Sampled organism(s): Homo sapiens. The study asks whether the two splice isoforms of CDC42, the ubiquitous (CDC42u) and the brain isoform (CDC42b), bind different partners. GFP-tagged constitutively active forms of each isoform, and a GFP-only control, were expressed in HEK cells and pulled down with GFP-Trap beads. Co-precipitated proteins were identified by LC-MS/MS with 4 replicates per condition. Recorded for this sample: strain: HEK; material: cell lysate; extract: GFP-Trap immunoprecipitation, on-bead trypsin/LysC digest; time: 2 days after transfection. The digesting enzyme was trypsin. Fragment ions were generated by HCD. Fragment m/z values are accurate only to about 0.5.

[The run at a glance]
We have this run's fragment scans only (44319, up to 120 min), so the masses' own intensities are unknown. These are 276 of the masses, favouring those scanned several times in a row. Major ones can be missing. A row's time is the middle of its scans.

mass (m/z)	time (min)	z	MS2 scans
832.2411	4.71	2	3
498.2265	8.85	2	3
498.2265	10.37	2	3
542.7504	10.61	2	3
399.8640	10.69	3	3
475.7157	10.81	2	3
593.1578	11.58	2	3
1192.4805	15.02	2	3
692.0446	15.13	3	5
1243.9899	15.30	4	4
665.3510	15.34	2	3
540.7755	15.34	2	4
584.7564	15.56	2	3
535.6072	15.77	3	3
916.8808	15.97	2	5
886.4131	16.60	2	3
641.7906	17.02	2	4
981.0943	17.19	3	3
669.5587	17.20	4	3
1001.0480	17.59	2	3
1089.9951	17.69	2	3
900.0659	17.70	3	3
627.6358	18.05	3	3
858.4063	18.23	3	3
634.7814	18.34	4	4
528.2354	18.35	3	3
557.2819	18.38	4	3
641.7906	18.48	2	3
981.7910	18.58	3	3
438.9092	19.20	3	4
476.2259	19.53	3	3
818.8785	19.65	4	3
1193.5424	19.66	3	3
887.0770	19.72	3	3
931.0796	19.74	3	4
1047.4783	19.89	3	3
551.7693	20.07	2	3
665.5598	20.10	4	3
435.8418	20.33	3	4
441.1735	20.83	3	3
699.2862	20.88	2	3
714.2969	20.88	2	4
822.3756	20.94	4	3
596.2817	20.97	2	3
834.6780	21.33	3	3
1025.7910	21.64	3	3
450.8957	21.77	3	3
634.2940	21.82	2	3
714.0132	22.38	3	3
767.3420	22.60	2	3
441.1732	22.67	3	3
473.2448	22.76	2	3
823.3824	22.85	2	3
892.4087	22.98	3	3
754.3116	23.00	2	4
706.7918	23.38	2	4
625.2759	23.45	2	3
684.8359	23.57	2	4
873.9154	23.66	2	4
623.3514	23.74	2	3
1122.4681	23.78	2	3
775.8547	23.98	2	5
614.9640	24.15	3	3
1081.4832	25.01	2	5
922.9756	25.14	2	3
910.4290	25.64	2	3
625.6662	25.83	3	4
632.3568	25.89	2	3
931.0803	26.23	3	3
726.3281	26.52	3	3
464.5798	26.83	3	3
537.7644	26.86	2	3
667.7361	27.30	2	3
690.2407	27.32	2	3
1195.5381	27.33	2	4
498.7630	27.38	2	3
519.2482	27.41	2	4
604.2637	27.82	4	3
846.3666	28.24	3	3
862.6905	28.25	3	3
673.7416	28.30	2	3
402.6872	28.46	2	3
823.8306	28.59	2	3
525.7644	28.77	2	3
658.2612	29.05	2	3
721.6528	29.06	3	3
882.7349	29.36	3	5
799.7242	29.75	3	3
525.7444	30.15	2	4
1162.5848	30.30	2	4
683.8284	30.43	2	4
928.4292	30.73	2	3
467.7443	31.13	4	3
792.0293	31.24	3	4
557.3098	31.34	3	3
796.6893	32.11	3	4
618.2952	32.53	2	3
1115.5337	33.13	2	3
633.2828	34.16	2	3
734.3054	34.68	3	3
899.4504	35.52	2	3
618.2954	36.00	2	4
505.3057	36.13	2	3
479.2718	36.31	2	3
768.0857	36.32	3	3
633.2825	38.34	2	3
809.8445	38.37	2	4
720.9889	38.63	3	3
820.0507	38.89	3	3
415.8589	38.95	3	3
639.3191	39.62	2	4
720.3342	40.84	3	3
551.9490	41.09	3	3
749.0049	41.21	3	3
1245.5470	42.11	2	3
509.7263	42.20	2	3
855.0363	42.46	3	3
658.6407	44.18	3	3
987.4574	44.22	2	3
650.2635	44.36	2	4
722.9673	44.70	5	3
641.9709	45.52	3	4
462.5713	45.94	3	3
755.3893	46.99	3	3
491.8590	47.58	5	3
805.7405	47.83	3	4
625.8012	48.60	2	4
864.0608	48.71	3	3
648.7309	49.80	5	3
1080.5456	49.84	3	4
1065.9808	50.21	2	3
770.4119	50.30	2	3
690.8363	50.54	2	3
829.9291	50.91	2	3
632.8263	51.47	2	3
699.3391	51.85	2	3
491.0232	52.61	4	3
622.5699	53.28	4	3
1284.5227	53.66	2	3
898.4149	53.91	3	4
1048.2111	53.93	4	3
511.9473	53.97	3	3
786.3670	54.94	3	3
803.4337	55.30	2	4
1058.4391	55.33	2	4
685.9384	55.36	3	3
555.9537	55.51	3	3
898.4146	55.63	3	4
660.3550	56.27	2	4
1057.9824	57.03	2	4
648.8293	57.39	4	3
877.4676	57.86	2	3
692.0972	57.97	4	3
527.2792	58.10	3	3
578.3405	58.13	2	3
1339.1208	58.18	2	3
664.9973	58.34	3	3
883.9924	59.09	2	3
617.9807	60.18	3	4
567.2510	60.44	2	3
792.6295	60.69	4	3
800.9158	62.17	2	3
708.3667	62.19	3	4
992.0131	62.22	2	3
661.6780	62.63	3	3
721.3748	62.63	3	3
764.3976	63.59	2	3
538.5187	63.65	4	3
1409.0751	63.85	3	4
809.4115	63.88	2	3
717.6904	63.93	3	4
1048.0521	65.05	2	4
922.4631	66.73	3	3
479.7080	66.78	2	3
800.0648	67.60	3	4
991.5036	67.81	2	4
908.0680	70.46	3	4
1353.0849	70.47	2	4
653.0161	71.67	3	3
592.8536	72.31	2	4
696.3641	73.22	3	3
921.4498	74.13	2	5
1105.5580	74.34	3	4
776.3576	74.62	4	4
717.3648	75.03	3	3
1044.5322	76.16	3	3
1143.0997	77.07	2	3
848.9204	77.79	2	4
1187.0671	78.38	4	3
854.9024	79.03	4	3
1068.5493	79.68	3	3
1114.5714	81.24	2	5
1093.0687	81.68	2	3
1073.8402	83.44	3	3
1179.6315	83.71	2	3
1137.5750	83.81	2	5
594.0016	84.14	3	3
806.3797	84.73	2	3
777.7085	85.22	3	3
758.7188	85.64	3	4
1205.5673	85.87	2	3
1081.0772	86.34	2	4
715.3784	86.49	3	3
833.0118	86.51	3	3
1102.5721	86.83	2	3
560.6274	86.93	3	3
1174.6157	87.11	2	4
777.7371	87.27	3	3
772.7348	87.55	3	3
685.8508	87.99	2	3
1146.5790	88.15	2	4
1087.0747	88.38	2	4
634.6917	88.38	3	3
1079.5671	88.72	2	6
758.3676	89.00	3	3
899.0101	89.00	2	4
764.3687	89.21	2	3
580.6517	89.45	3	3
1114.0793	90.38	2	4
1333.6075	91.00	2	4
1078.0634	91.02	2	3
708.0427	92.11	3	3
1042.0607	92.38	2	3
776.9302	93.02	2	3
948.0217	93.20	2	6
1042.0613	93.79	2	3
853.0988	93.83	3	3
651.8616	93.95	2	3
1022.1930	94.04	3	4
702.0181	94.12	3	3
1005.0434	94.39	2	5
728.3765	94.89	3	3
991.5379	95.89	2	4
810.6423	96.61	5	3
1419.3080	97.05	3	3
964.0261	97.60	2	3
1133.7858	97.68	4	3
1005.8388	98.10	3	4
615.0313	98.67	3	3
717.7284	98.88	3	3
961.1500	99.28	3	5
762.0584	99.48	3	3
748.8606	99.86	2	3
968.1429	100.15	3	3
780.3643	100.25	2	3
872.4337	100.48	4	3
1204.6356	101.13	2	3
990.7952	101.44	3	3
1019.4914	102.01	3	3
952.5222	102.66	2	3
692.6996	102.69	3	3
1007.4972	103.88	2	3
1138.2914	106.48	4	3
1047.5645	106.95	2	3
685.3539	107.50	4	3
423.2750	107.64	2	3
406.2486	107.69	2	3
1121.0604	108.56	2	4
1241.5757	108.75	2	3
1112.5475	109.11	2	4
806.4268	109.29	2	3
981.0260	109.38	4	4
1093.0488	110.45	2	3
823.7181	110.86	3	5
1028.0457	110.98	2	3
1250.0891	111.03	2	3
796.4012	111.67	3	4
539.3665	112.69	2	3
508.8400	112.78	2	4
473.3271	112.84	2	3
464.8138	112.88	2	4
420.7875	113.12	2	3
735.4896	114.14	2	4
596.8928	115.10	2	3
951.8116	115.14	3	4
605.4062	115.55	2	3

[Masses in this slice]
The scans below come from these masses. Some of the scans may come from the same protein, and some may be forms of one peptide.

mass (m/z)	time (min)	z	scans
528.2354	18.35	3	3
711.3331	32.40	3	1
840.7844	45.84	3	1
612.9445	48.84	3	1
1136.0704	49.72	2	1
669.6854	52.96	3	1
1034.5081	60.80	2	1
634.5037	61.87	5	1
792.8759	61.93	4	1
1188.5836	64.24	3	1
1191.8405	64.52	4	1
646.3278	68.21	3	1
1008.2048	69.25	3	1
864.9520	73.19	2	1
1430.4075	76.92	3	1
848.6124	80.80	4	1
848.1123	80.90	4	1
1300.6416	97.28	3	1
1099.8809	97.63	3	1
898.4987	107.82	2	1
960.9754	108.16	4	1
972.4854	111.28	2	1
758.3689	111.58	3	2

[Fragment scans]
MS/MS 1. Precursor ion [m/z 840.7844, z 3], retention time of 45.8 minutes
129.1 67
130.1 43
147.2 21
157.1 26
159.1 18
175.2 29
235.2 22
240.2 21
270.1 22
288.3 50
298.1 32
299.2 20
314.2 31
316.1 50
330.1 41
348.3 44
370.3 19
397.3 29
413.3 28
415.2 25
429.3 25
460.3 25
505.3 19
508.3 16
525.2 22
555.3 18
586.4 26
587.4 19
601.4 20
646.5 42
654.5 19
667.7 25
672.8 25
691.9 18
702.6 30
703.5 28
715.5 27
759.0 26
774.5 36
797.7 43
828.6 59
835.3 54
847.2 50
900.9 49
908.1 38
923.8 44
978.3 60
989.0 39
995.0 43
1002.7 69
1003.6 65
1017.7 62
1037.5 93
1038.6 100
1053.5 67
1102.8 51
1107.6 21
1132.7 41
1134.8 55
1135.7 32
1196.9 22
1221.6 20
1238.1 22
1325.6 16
Matched peaks: b(2)^2 at 129.1, y(7) at 828.6, b(14)^2 at 847.2, y(2) at 288.3, b(13)^2 at 797.7, y(19)^2 at 1132.7, y(1) at 175.2, b(10)^3 at 413.3, y(6) at 715.5, y(1)-H2O at 157.1, b(7)^2 at 429.3, y(20)^2 at 1196.9, y(2)-H2O at 270.1, b(2)-NH3 at 240.2, y(5) at 601.4, b(3) at 370.3, b(9)^2 or y(14)^3 at 555.3
Best candidate: KQLEETQHDKDQLVLNIEALR
ID confidence: very strong, 99%
Runners-up: none
From: Liprin-alpha-1 (PPFIA1, Q13136)

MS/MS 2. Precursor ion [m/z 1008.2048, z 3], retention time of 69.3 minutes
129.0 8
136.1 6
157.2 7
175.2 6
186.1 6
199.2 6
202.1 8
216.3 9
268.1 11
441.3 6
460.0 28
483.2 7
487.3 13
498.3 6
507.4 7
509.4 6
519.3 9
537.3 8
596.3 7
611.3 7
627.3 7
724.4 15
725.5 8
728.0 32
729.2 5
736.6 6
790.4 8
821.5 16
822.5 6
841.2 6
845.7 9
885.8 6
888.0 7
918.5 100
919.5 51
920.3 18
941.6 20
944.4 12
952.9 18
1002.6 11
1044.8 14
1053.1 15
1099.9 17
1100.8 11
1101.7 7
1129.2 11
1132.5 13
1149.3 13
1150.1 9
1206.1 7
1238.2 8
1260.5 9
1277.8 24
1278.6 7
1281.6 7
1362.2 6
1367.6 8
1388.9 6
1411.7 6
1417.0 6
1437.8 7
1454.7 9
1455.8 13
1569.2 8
Matched peaks: y(10) at 918.5, y(10) 13C at 919.5, y(16)^2 at 728.0, y(10)^2 at 460.0, y(27)^2 at 1277.8, b(20)^2 at 952.9, y(23)^2 at 1099.9, y(9) at 821.5, b(22)^2 at 1053.1, y(8) at 724.4, y(24)^2 at 1149.3, b(20)-NH3^2 or b(20)-H2O^2 at 944.4, p-H2O^3 at 1002.6, y(14) at 1260.5, y(16) or y(31)^2 at 1454.7, y(8) 13C at 725.5, y(1)-H2O at 129.0, b(26)-H2O^2 at 1238.2, b(2) at 202.1, b(7)-NH3 at 596.3, b(15) at 1437.8, y(7) at 627.3, a(5) at 441.3, y(9) 13C at 822.5, a(6) at 498.3
Best candidate: NSPGLGSLVSPHGPHMPPAASIPPPPGLGGVK
ID confidence: strong, 90%
Runners-up: none
From: RING finger protein 214 (RNF214, Q8ND24)

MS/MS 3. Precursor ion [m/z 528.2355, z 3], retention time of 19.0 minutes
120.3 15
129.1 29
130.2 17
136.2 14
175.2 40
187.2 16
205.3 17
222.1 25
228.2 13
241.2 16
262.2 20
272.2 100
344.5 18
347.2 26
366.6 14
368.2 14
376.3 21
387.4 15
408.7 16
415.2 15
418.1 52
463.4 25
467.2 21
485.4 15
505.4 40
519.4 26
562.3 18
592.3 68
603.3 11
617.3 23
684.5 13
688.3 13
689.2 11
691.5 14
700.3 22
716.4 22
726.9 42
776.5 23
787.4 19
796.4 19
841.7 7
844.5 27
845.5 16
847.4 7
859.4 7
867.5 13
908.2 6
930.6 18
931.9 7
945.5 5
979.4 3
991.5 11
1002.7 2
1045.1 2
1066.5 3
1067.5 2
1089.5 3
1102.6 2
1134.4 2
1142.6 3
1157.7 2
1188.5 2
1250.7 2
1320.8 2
Matched peaks: none
Best candidate: unknown

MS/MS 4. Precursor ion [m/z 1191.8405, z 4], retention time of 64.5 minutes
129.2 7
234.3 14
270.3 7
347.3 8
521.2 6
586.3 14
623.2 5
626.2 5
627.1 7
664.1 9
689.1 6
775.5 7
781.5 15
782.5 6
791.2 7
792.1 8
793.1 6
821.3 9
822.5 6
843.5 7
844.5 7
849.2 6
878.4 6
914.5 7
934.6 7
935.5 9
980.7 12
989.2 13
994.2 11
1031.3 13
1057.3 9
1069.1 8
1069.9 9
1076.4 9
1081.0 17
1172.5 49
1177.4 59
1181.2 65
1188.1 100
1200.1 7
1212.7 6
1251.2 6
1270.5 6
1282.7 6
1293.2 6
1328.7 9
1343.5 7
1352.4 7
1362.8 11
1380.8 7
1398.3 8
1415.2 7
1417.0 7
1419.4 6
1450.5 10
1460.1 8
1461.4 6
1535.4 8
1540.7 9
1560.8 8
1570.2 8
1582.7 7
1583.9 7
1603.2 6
Matched peaks: none
Best candidate: none found

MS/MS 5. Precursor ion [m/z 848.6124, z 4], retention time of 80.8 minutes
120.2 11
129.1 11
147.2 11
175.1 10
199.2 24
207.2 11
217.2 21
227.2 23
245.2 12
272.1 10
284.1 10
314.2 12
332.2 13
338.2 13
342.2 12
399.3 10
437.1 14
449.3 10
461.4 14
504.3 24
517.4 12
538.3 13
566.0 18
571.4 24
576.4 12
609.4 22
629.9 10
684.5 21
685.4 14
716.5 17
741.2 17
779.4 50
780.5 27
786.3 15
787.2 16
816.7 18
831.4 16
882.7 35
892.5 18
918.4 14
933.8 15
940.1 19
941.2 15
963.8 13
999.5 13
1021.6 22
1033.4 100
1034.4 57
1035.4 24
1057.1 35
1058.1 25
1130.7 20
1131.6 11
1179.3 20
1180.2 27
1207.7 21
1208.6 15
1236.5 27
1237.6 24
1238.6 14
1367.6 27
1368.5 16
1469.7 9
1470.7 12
Matched peaks: b(9) at 1033.4, b(9) 13C at 1034.4, b(23)^2 at 1236.5, y(21)^2 at 1180.2, b(4) at 504.3, b(10)^2 at 566.0, b(6) at 716.5, y(21)^3 at 787.2, b(7) at 831.4, y(3) at 461.4, b(8) at 918.4, y(26)^3 at 963.8, b(9)^2 at 517.4, y(4) at 576.4, y(1)-H2O at 129.1, y(1) at 147.2, imm F at 120.2
Best candidate: MRSEPDDSDPFSFDGPEIMGCTGCQIDWKK
ID confidence: strong, 90%
Runners-up: none
From: Nucleosome assembly protein 1-like 1 (NAP1L1, P55209)

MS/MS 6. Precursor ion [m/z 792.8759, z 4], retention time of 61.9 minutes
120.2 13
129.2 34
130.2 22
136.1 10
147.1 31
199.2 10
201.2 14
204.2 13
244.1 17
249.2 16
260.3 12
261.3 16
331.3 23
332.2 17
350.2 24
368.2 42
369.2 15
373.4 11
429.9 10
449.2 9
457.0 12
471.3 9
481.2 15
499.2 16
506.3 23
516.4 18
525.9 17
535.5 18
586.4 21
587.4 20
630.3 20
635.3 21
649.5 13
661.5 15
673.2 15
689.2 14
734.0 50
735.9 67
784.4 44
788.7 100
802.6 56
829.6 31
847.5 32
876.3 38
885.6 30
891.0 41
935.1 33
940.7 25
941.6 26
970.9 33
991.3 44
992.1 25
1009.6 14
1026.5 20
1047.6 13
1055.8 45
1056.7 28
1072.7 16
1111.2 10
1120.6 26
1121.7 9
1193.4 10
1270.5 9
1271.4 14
Matched peaks: p-H2O^4 at 788.7, y(14)^2 at 802.6, y(13)^2 at 734.0, y(18)^2 at 1055.8, y(17)^2 at 991.3, b(3) at 368.2, y(23)^3 at 891.0, y(15)^2 at 876.3, y(1)-H2O at 129.2, y(22)^3 at 847.5, y(1) at 147.1, y(16)^2 at 940.7, b(3)-H2O at 350.2, y(3) at 331.3, b(5) at 630.3, y(14)^3 at 535.5, b(4) at 499.2, b(4)-H2O at 481.2, b(3) 13C at 369.2, b(11)-H2O at 1271.4, imm F at 120.2, y(2) at 260.3, b(20)^2 at 1193.4, y(22)^2 at 1270.5
Best candidate: ETHMMGNEEETEFHGLRFPLSHLDALK
ID confidence: very strong, 99%
Runners-up: none
From: Ribosomal oxygenase 2 (RIOX2, Q8IUF8)

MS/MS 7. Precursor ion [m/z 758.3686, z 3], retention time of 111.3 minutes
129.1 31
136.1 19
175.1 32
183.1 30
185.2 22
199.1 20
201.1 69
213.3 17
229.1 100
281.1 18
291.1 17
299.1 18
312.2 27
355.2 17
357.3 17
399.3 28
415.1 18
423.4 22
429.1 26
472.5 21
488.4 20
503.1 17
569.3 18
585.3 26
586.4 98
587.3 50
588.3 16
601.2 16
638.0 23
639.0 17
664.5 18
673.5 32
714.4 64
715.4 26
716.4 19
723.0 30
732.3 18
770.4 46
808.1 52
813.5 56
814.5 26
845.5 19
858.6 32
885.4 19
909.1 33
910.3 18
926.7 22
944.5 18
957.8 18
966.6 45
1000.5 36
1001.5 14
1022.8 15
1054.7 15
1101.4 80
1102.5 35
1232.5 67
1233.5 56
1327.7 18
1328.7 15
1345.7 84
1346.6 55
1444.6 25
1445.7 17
Matched peaks: y(10)^2 at 586.4, y(12)^2 or b(13)-H2O^2 at 714.4, y(1) at 175.1, y(5) at 585.3, b(8)^2 at 423.4, imm Y at 136.1, b(8) at 845.5, y(11) at 1327.7, b(9) at 944.5, y(11)^2 at 664.5, y(6)^2 at 357.3, b(4)^2 at 213.3, b(11)^2 at 601.2, y(11) 13C at 1328.7
Best candidate: M(ox)GGYYAGEVRTFPIQEPPSR isolated at M+2
ID confidence: weak, 60%
Runners-up: none
From: Apical junction component 1 homolog (AJM1, C9J069), if the peptide is right

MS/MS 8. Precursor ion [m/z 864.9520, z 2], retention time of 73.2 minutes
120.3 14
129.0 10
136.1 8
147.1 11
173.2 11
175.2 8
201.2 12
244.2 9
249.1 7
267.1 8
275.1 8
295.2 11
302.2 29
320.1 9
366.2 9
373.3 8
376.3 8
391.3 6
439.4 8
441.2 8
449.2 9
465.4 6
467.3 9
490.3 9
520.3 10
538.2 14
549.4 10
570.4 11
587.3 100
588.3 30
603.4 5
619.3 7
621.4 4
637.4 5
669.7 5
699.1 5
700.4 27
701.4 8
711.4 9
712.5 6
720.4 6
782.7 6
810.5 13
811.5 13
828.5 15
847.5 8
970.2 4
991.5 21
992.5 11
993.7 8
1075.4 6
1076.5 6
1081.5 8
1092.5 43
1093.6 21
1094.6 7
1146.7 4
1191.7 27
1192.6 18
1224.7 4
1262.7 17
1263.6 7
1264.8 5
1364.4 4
Matched peaks: y(5) at 587.3, y(9) at 1092.5, y(5) 13C at 588.3, b(3)-H2O at 302.2, y(10) at 1191.7, y(6) at 700.4, y(8) at 991.5, y(9) 13C at 1093.6, y(10) 13C at 1192.6, y(11) at 1262.7, y(7) at 828.5, imm F at 120.3, b(5) at 538.2, y(7)-H2O at 810.5, y(1) at 147.1, y(8) 13C at 992.5, b(2) at 173.2, y(5)-NH3 at 570.4, b(5)-H2O at 520.3, y(1)-H2O at 129.0, y(4) at 490.3, b(4) at 467.3, b(3) at 320.1, b(4)-H2O at 449.2, imm Y at 136.1, y(3) at 376.3, y(6) 13C at 701.4, y(2) at 275.1, b(6)-H2O at 619.3, y(11) 13C at 1263.6, b(7)-H2O at 720.4, b(6) at 637.4
Best candidate: ATFFAVTYQIPNTQK
ID confidence: very strong, 99%
Runners-up: none
From: Uncharacterized protein KIAA1671 (KIAA1671, Q9BY89)

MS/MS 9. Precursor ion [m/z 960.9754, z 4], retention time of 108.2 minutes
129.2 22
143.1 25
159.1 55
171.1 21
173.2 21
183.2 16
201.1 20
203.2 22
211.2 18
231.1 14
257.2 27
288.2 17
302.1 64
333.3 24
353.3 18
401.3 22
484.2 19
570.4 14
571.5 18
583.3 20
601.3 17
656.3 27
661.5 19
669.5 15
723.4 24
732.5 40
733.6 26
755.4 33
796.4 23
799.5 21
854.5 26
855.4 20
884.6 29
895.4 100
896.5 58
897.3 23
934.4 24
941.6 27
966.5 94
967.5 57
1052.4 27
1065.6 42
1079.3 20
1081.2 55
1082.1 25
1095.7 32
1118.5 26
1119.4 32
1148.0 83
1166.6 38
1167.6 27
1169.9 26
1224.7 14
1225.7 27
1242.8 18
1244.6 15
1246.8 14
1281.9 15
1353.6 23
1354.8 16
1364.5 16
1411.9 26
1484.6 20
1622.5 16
Matched peaks: b(16)^2 at 895.4, y(29)^3 at 1148.0, b(3) at 302.1, imm W at 159.1, y(27)^3 at 1081.2, y(6) at 732.5, y(9) at 1095.7, y(23)^3 at 941.6, y(23)^2 at 1411.9, a(2) at 143.1, y(2) at 333.3, y(11) at 1353.6, y(1)-H2O at 129.2, b(4) at 401.3, b(2) at 171.1, y(13)^2 at 799.5, b(6)-H2O at 583.3, y(12) at 1484.6, y(5) at 661.5, y(20)^2 at 1242.8, b(6) at 601.3, b(22)^2 at 1244.6, y(10) at 1224.7
Best candidate: GLMVSLSTDDPLQFHFTKEPLMEEYSIATQVWK
ID confidence: very strong, 99%
Runners-up: none
From: AMP deaminase 2 (AMPD2, Q01433)

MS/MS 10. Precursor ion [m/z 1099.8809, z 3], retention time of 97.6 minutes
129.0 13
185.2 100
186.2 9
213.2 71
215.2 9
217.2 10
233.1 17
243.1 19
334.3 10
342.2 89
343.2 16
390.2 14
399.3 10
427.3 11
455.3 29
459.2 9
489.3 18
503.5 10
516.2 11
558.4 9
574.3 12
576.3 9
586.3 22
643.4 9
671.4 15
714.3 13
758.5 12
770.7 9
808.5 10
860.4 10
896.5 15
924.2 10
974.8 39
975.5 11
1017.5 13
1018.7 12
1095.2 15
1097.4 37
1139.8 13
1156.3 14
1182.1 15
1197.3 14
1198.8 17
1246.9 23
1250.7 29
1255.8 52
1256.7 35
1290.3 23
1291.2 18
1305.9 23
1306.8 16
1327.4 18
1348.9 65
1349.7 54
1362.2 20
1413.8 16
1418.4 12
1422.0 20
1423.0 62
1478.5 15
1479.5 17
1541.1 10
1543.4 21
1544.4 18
Matched peaks: a(2) at 185.2, b(3) at 342.2, b(2) at 213.2, y(25)^2 at 1348.9, y(23)^2 at 1255.8, y(18)^2 at 974.8, b(4) at 455.3, y(28)^2 at 1543.4, y(26)^2 at 1422.0, y(2) at 233.1, b(6)-H2O at 671.4, b(26)^2 at 1418.4, a(5) at 574.3, a(4) at 427.3, y(3) at 334.3, b(22)^3 at 808.5, b(16)^2 at 924.2, y(5) at 576.3
Best candidate: VIELFSVCTNEDPKDRPSAAHIVEALETDV
ID confidence: strong, 90%
Runners-up: none
From: Lymphokine-activated killer T-cell-originated protein kinase (PBK, Q96KB5)

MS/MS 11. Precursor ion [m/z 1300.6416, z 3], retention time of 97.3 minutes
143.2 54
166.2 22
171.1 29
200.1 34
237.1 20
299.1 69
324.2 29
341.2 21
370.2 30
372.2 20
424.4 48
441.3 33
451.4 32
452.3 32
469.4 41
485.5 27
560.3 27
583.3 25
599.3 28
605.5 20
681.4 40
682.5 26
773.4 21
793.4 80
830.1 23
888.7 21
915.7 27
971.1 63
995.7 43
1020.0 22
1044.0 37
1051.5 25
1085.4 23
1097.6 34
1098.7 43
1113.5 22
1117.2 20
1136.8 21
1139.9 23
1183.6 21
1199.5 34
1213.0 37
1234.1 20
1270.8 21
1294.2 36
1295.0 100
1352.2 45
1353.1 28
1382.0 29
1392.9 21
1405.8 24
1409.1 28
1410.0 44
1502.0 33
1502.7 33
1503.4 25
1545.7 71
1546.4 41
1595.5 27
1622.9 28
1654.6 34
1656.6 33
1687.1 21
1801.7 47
Matched peaks: p-H2O^3 at 1295.0, y(27)^2 at 1545.7, b(3) at 299.1, y(17)^2 at 971.1, y(32)^2 at 1801.7, y(24)^2 at 1352.2, b(5) at 469.4, y(22)^2 at 1213.0, b(2) at 200.1, y(26)^2 at 1502.0, b(5)-NH3 at 452.3, y(25)^2 at 1409.1, b(11)^2 at 599.3, y(4) at 560.3, y(28)^2 at 1595.5, y(12) at 1405.8, y(23)^2 at 1270.8, y(6) at 773.4, y(7) at 888.7
Best candidate: QAVGIQNVSWNYDQSAVVATLHLSEATEN(deam)NVAWQR
ID confidence: moderate, 65%
Runners-up: QAVGIQNVSWNYDQ(deam)SAVVATLHLSEATENNVAWQR (very weak, 15%)
From: Ubiquinone biosynthesis monooxygenase COQ6, mitochondrial (COQ6, Q9Y2Z9), if the peptide is right

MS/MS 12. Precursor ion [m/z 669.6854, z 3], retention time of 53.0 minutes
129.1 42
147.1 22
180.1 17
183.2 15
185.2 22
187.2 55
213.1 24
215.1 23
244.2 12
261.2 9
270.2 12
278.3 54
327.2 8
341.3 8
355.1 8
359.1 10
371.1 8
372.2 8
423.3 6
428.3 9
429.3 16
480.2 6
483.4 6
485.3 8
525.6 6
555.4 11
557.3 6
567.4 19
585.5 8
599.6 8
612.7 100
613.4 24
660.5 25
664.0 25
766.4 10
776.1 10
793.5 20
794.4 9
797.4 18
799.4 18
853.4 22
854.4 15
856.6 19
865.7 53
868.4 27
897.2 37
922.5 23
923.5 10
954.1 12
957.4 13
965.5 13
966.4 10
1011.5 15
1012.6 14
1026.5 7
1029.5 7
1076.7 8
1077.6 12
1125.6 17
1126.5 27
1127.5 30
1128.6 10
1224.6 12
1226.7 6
Matched peaks: a(2) at 187.2, y(2) at 278.3, b(16)^2 at 865.7, y(1)-H2O at 129.1, y(16)^2 at 897.2, p-H2O^3 at 664.0, y(12)-H2O^2 at 660.5, b(2) at 215.1, y(8) at 922.5, y(1) at 147.1, y(7) at 793.5, b(8) or b(16)-H2O^2 at 856.6, y(5) at 567.4, b(7) at 799.4, b(9) at 957.4, y(8) 13C at 923.5, y(7) 13C at 794.4, y(2)-NH3 at 261.2, y(4) at 480.2, b(5) at 557.3, y(9)^2 at 525.6
Best candidate: TLADRLEGTKELLSSDMK
ID confidence: very strong, 99%
Runners-up: none
From: Ribosomal oxygenase 2 (RIOX2, Q8IUF8)

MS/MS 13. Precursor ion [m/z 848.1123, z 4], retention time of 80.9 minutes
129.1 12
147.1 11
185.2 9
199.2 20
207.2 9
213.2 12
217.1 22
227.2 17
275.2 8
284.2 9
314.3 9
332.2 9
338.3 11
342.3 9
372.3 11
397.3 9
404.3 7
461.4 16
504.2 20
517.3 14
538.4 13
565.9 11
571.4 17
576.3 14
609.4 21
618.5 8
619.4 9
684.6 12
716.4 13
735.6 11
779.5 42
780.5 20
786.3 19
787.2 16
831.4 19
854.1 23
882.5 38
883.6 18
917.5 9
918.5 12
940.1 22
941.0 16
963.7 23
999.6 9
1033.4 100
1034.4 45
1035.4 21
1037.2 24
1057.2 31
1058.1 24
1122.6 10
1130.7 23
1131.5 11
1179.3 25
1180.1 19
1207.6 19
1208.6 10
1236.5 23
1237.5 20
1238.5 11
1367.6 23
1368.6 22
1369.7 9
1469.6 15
Matched peaks: none
Best candidate: no confident match

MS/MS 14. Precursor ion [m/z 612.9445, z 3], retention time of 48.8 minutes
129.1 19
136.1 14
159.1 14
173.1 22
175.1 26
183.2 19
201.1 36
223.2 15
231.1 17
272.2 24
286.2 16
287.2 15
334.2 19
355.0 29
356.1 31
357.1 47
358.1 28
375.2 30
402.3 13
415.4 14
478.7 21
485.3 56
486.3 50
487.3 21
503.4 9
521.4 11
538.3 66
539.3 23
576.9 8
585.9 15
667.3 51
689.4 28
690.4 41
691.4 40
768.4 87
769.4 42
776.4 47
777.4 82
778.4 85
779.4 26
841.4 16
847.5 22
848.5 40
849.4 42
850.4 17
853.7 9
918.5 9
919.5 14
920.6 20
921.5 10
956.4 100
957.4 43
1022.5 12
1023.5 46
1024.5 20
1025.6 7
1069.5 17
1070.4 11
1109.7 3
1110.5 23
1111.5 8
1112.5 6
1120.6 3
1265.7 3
Matched peaks: b(9) at 956.4, y(6) at 768.4, y(4) at 538.3, y(5) at 667.3, y(3)-H2O at 357.1, b(9) 13C at 957.4, y(6) 13C at 769.4, y(3) at 375.2, y(1) at 175.1, y(2) at 272.2, y(4) 13C at 539.3, b(9)^2 at 478.7, y(5)^2 at 334.2, a(3) at 231.1, b(10) at 1069.5, b(8) at 841.4, b(11)^2 at 585.9, imm Y at 136.1, b(10) 13C at 1070.4, b(11)-H2O^2 at 576.9
Best candidate: SGNRPDVDDITEYCPR
ID confidence: strong, 90%
Runners-up: none
From: Receptor-interacting serine/threonine-protein kinase 1 (RIPK1, Q13546)

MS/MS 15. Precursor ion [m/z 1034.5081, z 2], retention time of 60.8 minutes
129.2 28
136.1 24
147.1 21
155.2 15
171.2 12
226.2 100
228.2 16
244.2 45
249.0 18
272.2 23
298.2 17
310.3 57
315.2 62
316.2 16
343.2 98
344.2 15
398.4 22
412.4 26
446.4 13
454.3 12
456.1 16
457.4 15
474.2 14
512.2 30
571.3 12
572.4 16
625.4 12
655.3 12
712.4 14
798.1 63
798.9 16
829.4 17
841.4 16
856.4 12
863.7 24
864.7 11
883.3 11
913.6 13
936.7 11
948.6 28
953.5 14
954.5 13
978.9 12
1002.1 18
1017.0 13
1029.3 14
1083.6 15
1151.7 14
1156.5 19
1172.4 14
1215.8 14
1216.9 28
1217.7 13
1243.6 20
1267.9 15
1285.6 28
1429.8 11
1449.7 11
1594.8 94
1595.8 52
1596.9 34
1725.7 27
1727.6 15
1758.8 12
Matched peaks: b(3)-H2O at 226.2, b(4) at 343.2, y(14) at 1594.8, y(14)^2 at 798.1, a(4) at 315.2, y(2) at 310.3, y(14) 13C at 1595.8, b(3) at 244.2, y(4) at 512.2, y(17)^2 at 948.6, y(1)-H2O at 129.2, y(15) at 1725.7, imm Y at 136.1, y(15)^2 at 863.7, y(1) at 147.1, b(12) at 1243.6, b(2)-H2O at 155.2, b(5) at 474.2, y(6) at 712.4, b(6) at 571.3, y(5) at 625.4, b(17) at 1758.8
Best candidate: ATAVMPD(-h2o)GQFKDISLSDYK
ID confidence: moderate, 70%
Runners-up: ATAVMPDGQFKD(-h2o)ISLSDYK (very weak, 10%)
From: Peroxiredoxin-1 (PRDX1, Q06830)

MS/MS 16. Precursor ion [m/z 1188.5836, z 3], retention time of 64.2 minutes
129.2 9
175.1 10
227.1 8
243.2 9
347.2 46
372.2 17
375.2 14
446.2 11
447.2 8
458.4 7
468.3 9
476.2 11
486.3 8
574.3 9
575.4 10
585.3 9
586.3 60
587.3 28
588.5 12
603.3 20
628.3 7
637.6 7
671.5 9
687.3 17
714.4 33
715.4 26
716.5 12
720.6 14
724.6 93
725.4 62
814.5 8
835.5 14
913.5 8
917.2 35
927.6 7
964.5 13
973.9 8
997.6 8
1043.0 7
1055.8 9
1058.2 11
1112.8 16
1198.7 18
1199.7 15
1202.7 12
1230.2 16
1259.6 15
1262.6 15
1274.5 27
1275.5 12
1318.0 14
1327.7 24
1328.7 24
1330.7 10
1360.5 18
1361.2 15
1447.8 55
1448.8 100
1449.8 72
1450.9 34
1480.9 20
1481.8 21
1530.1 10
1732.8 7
Matched peaks: y(3) at 347.2, y(17)^2 at 917.2, y(27)^2 at 1480.9, b(6) at 603.3, y(25)^2 or y(13)-NH3 at 1360.5, b(23)^2 at 1230.2, y(23)^2 at 1259.6, y(12) at 1262.6, b(4) at 375.2, y(18)-H2O^2 at 964.5, y(22)^2 at 1202.7, y(4) at 476.2, y(28)^2 at 1530.1, a(6) at 575.4, b(6)-H2O at 585.3, y(1)-H2O at 129.2, b(23)-H2O^3 at 814.5, b(9)-H2O at 913.5, y(18)^2 at 973.9, b(5)-H2O at 486.3, y(4)-H2O at 458.4, b(19)^2 at 1043.0
Best candidate: ATSDEVLQSDLSAHYIPKETDGTEGTVEIETVK isolated at M+1
ID confidence: strong, 90%
Runners-up: none
From: Protein phosphatase 1E (PPM1E, Q8WY54)

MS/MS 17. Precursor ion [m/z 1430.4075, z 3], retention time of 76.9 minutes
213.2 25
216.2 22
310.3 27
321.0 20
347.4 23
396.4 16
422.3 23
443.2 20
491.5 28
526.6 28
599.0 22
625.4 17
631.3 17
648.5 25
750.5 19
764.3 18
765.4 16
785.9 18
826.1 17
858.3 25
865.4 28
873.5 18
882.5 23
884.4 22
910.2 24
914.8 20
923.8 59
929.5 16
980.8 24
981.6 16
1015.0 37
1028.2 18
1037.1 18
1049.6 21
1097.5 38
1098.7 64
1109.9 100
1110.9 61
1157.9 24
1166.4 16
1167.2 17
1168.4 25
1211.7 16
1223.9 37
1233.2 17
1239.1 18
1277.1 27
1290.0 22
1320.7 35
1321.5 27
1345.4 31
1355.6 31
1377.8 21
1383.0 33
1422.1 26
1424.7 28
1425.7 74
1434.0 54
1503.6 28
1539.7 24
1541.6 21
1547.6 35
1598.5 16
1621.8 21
Matched peaks: y(21)^2 at 1109.9, y(26)^3 or b(17)^2 at 923.8, b(10) at 1097.5, y(25)^2 at 1320.7, b(25)^2 at 1355.6, y(5) at 491.5, b(14)-H2O at 1503.6, b(12)^2 at 648.5, b(8) at 882.5, y(3) at 347.4, a(15) at 1621.8, y(13) at 1377.8, b(23)-H2O^2 at 1233.2, y(22)^2 at 1166.4
Best candidate: KEPEVTVVSQPTEPQPVLIPSININSDSGENKEEIGSLSK
ID confidence: strong, 90%
Runners-up: none
From: STE20-like serine/threonine-protein kinase (SLK, Q9H2G2)

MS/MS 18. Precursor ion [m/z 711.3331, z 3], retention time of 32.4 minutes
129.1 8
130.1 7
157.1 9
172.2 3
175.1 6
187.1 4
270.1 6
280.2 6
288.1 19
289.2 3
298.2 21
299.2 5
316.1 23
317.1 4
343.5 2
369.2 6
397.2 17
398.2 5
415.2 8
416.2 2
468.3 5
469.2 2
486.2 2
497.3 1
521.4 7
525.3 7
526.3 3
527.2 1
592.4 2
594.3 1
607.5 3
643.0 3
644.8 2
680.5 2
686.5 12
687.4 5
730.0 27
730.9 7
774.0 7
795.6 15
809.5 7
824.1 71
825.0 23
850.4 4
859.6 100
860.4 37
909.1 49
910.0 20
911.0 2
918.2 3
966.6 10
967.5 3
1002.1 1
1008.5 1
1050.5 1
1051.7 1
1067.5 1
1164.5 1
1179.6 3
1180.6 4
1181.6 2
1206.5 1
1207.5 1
Matched peaks: b(16)^2 at 859.6, b(15)^2 at 824.1, y(3)-H2O at 397.2, y(1)-H2O or y(2)^2 at 157.1, y(3) at 415.2, y(1) at 175.1, y(4)-H2O at 468.3, b(16)-H2O^2 at 850.4, y(4) at 486.2, y(3) 13C at 416.2, y(4)-H2O 13C at 469.2
Best candidate: KPVSASGKEMDWAQMACHR
ID confidence: strong, 90%
Runners-up: none
From: Nonsense-mediated mRNA decay factor SMG5 (SMG5, Q9UPR3)

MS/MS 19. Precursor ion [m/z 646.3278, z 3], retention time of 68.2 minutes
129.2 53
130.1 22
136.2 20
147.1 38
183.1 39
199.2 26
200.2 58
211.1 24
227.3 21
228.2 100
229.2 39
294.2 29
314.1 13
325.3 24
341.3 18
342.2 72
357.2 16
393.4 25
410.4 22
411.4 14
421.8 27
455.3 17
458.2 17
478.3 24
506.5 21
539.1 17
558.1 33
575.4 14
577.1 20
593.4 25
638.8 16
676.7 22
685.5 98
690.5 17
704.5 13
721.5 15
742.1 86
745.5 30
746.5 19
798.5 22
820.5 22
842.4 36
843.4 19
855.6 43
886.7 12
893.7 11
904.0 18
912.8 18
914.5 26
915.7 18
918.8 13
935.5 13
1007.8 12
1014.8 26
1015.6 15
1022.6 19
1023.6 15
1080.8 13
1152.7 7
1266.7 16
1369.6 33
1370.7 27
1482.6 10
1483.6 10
Matched peaks: b(2) at 228.2, y(12)^2 at 685.5, y(13)^2 at 742.1, b(3) at 342.2, a(2) at 200.2, y(1)-H2O at 129.2, y(15)^2 at 855.6, y(3)^2 at 183.1, y(1) at 147.1, y(12) at 1369.6, y(2) at 294.2, y(12) 13C at 1370.7, y(5) at 593.4, y(4) at 478.3, b(2)-NH3 at 211.1, b(3)-NH3 at 325.3, y(7) at 820.5, y(14)^2 at 798.5, y(9) at 1022.6, y(16)^2 at 912.8, b(4) at 455.3, b(8)^2 at 458.2, y(11) at 1266.7, y(6) or b(13)-H2O^2 at 721.5, y(9) 13C at 1023.6, y(5)-H2O at 575.4, a(3) at 314.1, y(8) at 935.5, y(6)-NH3 at 704.5, y(13) at 1482.6, y(13) 13C at 1483.6
Best candidate: LNNLICDESDVKDLAFK
ID confidence: strong, 90%
Runners-up: none
From: Elongator complex protein 4 (ELP4, Q96EB1)

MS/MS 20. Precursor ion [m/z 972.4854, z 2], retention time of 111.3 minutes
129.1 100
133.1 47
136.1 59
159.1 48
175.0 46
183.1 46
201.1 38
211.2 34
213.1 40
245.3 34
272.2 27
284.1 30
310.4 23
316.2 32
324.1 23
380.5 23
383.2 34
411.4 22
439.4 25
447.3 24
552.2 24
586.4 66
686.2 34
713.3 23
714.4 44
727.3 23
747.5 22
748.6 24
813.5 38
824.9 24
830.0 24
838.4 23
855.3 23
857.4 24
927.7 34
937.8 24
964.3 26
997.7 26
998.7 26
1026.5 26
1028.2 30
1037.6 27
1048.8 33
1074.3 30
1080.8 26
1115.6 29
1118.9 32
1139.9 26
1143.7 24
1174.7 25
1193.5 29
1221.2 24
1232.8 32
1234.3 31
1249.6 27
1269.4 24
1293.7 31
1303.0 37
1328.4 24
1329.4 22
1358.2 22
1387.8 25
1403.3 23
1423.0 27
Matched peaks: y(4) or b(6) at 586.4, imm Y at 136.1, y(1) at 175.0, b(7) at 714.4, y(7) at 927.7, y(3) at 439.4
Best candidate: QDAEAAKRFILDM(ox)YTR
ID confidence: strong, 90%
Runners-up: none
From: Guanine nucleotide-binding protein subunit alpha-15 (GNA15, P30679)

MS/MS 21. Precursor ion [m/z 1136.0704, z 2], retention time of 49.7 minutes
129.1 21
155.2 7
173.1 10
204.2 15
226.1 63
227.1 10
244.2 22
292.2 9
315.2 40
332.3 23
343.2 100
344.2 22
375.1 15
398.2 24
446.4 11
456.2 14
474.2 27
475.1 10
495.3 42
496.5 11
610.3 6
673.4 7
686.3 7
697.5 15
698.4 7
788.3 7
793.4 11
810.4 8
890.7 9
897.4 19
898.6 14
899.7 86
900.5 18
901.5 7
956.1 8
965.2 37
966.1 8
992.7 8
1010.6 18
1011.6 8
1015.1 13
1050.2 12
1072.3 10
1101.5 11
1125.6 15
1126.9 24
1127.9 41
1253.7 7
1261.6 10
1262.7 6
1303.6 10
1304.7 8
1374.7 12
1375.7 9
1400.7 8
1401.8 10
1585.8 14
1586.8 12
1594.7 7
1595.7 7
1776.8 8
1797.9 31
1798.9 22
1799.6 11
Matched peaks: b(4) at 343.2, y(16)^2 at 899.7, b(3)-H2O at 226.1, y(4) at 495.3, a(4) or y(3)-NH3 at 315.2, y(17)^2 at 965.2, y(16) at 1797.9, b(5) at 474.2, p-H2O^2 at 1126.9, y(3) at 332.3, y(16) 13C at 1798.9, b(3) at 244.2, y(1)-H2O at 129.1, y(8) at 897.4, y(9) at 1010.6, y(6) at 697.5, y(10) at 1125.6, y(2) at 204.2, b(5)-H2O at 456.2, y(14) at 1585.8, y(8) 13C at 898.6, y(14) 13C at 1586.8, b(13) at 1374.7, y(19)^2 at 1050.2, y(7)-NH3 or y(14)^2 at 793.4, y(4) 13C at 496.5, a(5) at 446.4, b(5) 13C at 475.1, b(12) at 1261.6, b(2) at 173.1, y(16)-H2O^2 at 890.7, b(13) 13C at 1375.7, y(17)-H2O^2 at 956.1, y(9) 13C at 1011.6, b(17) at 1776.8, y(7) at 810.4, y(9)-H2O at 992.7, y(12) at 1400.7, y(6) 13C at 698.4, b(2)-H2O at 155.2, b(7) at 686.3, y(11) at 1253.7, b(15)^2 at 788.3, y(5) at 610.3, b(12) 13C at 1262.7
Best candidate: ATAVMPDGQFKDISLSDYKGK
ID confidence: very strong, 99%
Runners-up: none
From: Peroxiredoxin-1 (PRDX1, Q06830)

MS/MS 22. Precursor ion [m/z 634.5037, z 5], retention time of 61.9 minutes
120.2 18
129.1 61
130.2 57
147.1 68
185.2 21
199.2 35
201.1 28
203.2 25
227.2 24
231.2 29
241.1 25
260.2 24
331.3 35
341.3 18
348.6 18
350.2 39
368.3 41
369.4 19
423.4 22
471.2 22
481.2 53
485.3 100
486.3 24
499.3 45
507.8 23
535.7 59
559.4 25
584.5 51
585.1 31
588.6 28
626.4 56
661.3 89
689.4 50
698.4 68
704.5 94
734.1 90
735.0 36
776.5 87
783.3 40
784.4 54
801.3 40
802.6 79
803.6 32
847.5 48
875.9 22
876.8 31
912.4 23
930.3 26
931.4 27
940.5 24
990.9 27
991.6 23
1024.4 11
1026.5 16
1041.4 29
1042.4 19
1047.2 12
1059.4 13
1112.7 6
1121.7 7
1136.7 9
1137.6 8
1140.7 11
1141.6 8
Same neutral mass as scan 6, in a different charge state and at about the same time. The peaks in common include scan 6's y(3), y(13)^2, y(14)^2, y(14)^3, y(15)^2, y(16)^2, y(17)^2 and y(22)^3.
Matched peaks: y(18)^3 at 704.5, y(13)^2 at 734.1, y(17)^3 at 661.3, y(14)^2 at 802.6, y(1) at 147.1, y(1)-H2O at 129.1, y(14)^3 at 535.7, b(4)-H2O at 481.2, y(15)^3 at 584.5, y(22)^3 at 847.5, b(4) at 499.3, b(3) at 368.3, b(7) at 801.3, y(7) or b(13)^2 at 783.3, b(3)-H2O at 350.2, y(3) at 331.3, b(9)-H2O at 1041.4, b(2) at 231.2, y(17)^2 at 990.9, b(8) at 930.3, a(2) at 203.2, y(5) at 559.4, y(2) at 260.2, y(16)^2 at 940.5, b(8)-H2O at 912.4, a(4) at 471.2, y(15)^2 at 875.9, imm F at 120.2, b(9) at 1059.4, y(10) at 1140.7, y(10) 13C at 1141.6
Best candidate: ETHMMGNEEETEFHGLRFPLSHLDALK
ID confidence: very strong, 99%
Runners-up: none
From: Ribosomal oxygenase 2 (RIOX2, Q8IUF8)

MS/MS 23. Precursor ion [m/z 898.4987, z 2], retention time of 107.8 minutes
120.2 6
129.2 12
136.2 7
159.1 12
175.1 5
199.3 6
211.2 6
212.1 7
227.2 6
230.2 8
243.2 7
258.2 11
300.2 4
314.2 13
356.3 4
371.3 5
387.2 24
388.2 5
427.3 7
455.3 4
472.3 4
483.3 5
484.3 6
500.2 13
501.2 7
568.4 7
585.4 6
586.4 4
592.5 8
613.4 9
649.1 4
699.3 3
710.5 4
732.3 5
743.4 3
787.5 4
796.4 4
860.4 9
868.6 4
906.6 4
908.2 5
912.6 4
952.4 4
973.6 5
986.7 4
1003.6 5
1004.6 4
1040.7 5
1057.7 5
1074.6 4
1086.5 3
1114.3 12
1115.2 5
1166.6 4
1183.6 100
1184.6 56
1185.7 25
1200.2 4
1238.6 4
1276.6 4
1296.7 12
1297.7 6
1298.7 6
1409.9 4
Matched peaks: y(10) at 1183.6, y(10) 13C at 1184.6, b(3) at 387.2, b(4) at 500.2, y(11) at 1296.7, b(2) at 258.2, y(7) at 860.4, b(5) at 613.4, y(10)^2 at 592.5, a(2) at 230.2, a(5) at 585.4, y(11) 13C at 1297.7, y(4)-NH3 at 484.3, y(1) at 175.1, y(8) at 973.6, y(6) at 732.3, b(3) 13C at 388.2, y(4)-H2O at 483.3, y(10)-NH3 at 1166.6, a(4) at 472.3, b(6) at 710.5, y(12) at 1409.9, y(9) at 1086.5
Best candidate: WAELLPLLQQCQVVR
ID confidence: strong, 90%
Runners-up: none
From: Ribonuclease inhibitor (RNH1, P13489)

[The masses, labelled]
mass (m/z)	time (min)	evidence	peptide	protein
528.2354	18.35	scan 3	unassigned	-
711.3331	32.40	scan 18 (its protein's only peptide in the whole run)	KPVSASGKEMDWAQMACHR	SMG5 (rests on one peptide)
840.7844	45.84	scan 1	KQLEETQHDKDQLVLNIEALR	PPFIA1
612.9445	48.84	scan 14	SGNRPDVDDITEYCPR	RIPK1
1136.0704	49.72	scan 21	ATAVMPDGQFKDISLSDYKGK	PRDX1
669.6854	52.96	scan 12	TLADRLEGTKELLSSDMK	RIOX2
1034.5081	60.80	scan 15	ATAVMPD(-h2o)GQFKDISLSDYK (site uncertain)	PRDX1
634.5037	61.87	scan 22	ETHMMGNEEETEFHGLRFPLSHLDALK	RIOX2
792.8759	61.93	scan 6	ETHMMGNEEETEFHGLRFPLSHLDALK	RIOX2
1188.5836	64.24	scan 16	ATSDEVLQSDLSAHYIPKETDGTEGTVEIETVK isolated at M+1	PPM1E
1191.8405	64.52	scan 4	unassigned	-
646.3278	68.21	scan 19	LNNLICDESDVKDLAFK	ELP4
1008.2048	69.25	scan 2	NSPGLGSLVSPHGPHMPPAASIPPPPGLGGVK	RNF214
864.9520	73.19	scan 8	ATFFAVTYQIPNTQK	KIAA1671
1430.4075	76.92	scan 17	KEPEVTVVSQPTEPQPVLIPSININSDSGENKEEIGSLSK	SLK
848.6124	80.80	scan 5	MRSEPDDSDPFSFDGPEIMGCTGCQIDWKK	NAP1L1
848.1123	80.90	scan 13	unassigned	-
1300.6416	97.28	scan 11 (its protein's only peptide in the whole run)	QAVGIQNVSWNYDQSAVVATLHLSEATEN(deam)NVAWQR (uncertain)	COQ6, if the peptide is right (rests on one peptide)
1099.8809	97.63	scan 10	VIELFSVCTNEDPKDRPSAAHIVEALETDV	PBK
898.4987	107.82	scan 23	WAELLPLLQQCQVVR	RNH1
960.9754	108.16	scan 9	GLMVSLSTDDPLQFHFTKEPLMEEYSIATQVWK	AMPD2
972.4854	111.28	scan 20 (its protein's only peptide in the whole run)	QDAEAAKRFILDM(ox)YTR	GNA15 (rests on one peptide)
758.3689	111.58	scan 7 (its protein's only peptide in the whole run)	M(ox)GGYYAGEVRTFPIQEPPSR isolated at M+2 (uncertain)	AJM1, if the peptide is right (rests on one peptide)

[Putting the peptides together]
- Scans 6, 12 and 22: 2 peptides of Ribosomal oxygenase 2 (RIOX2, Q8IUF8). These scans cover residues 314-331 and 402-428 of its 465 residues.
- Scans 15 and 21: 2 peptides of Peroxiredoxin-1 (PRDX1, Q06830). These scans cover residues 17-37 of its 199 residues.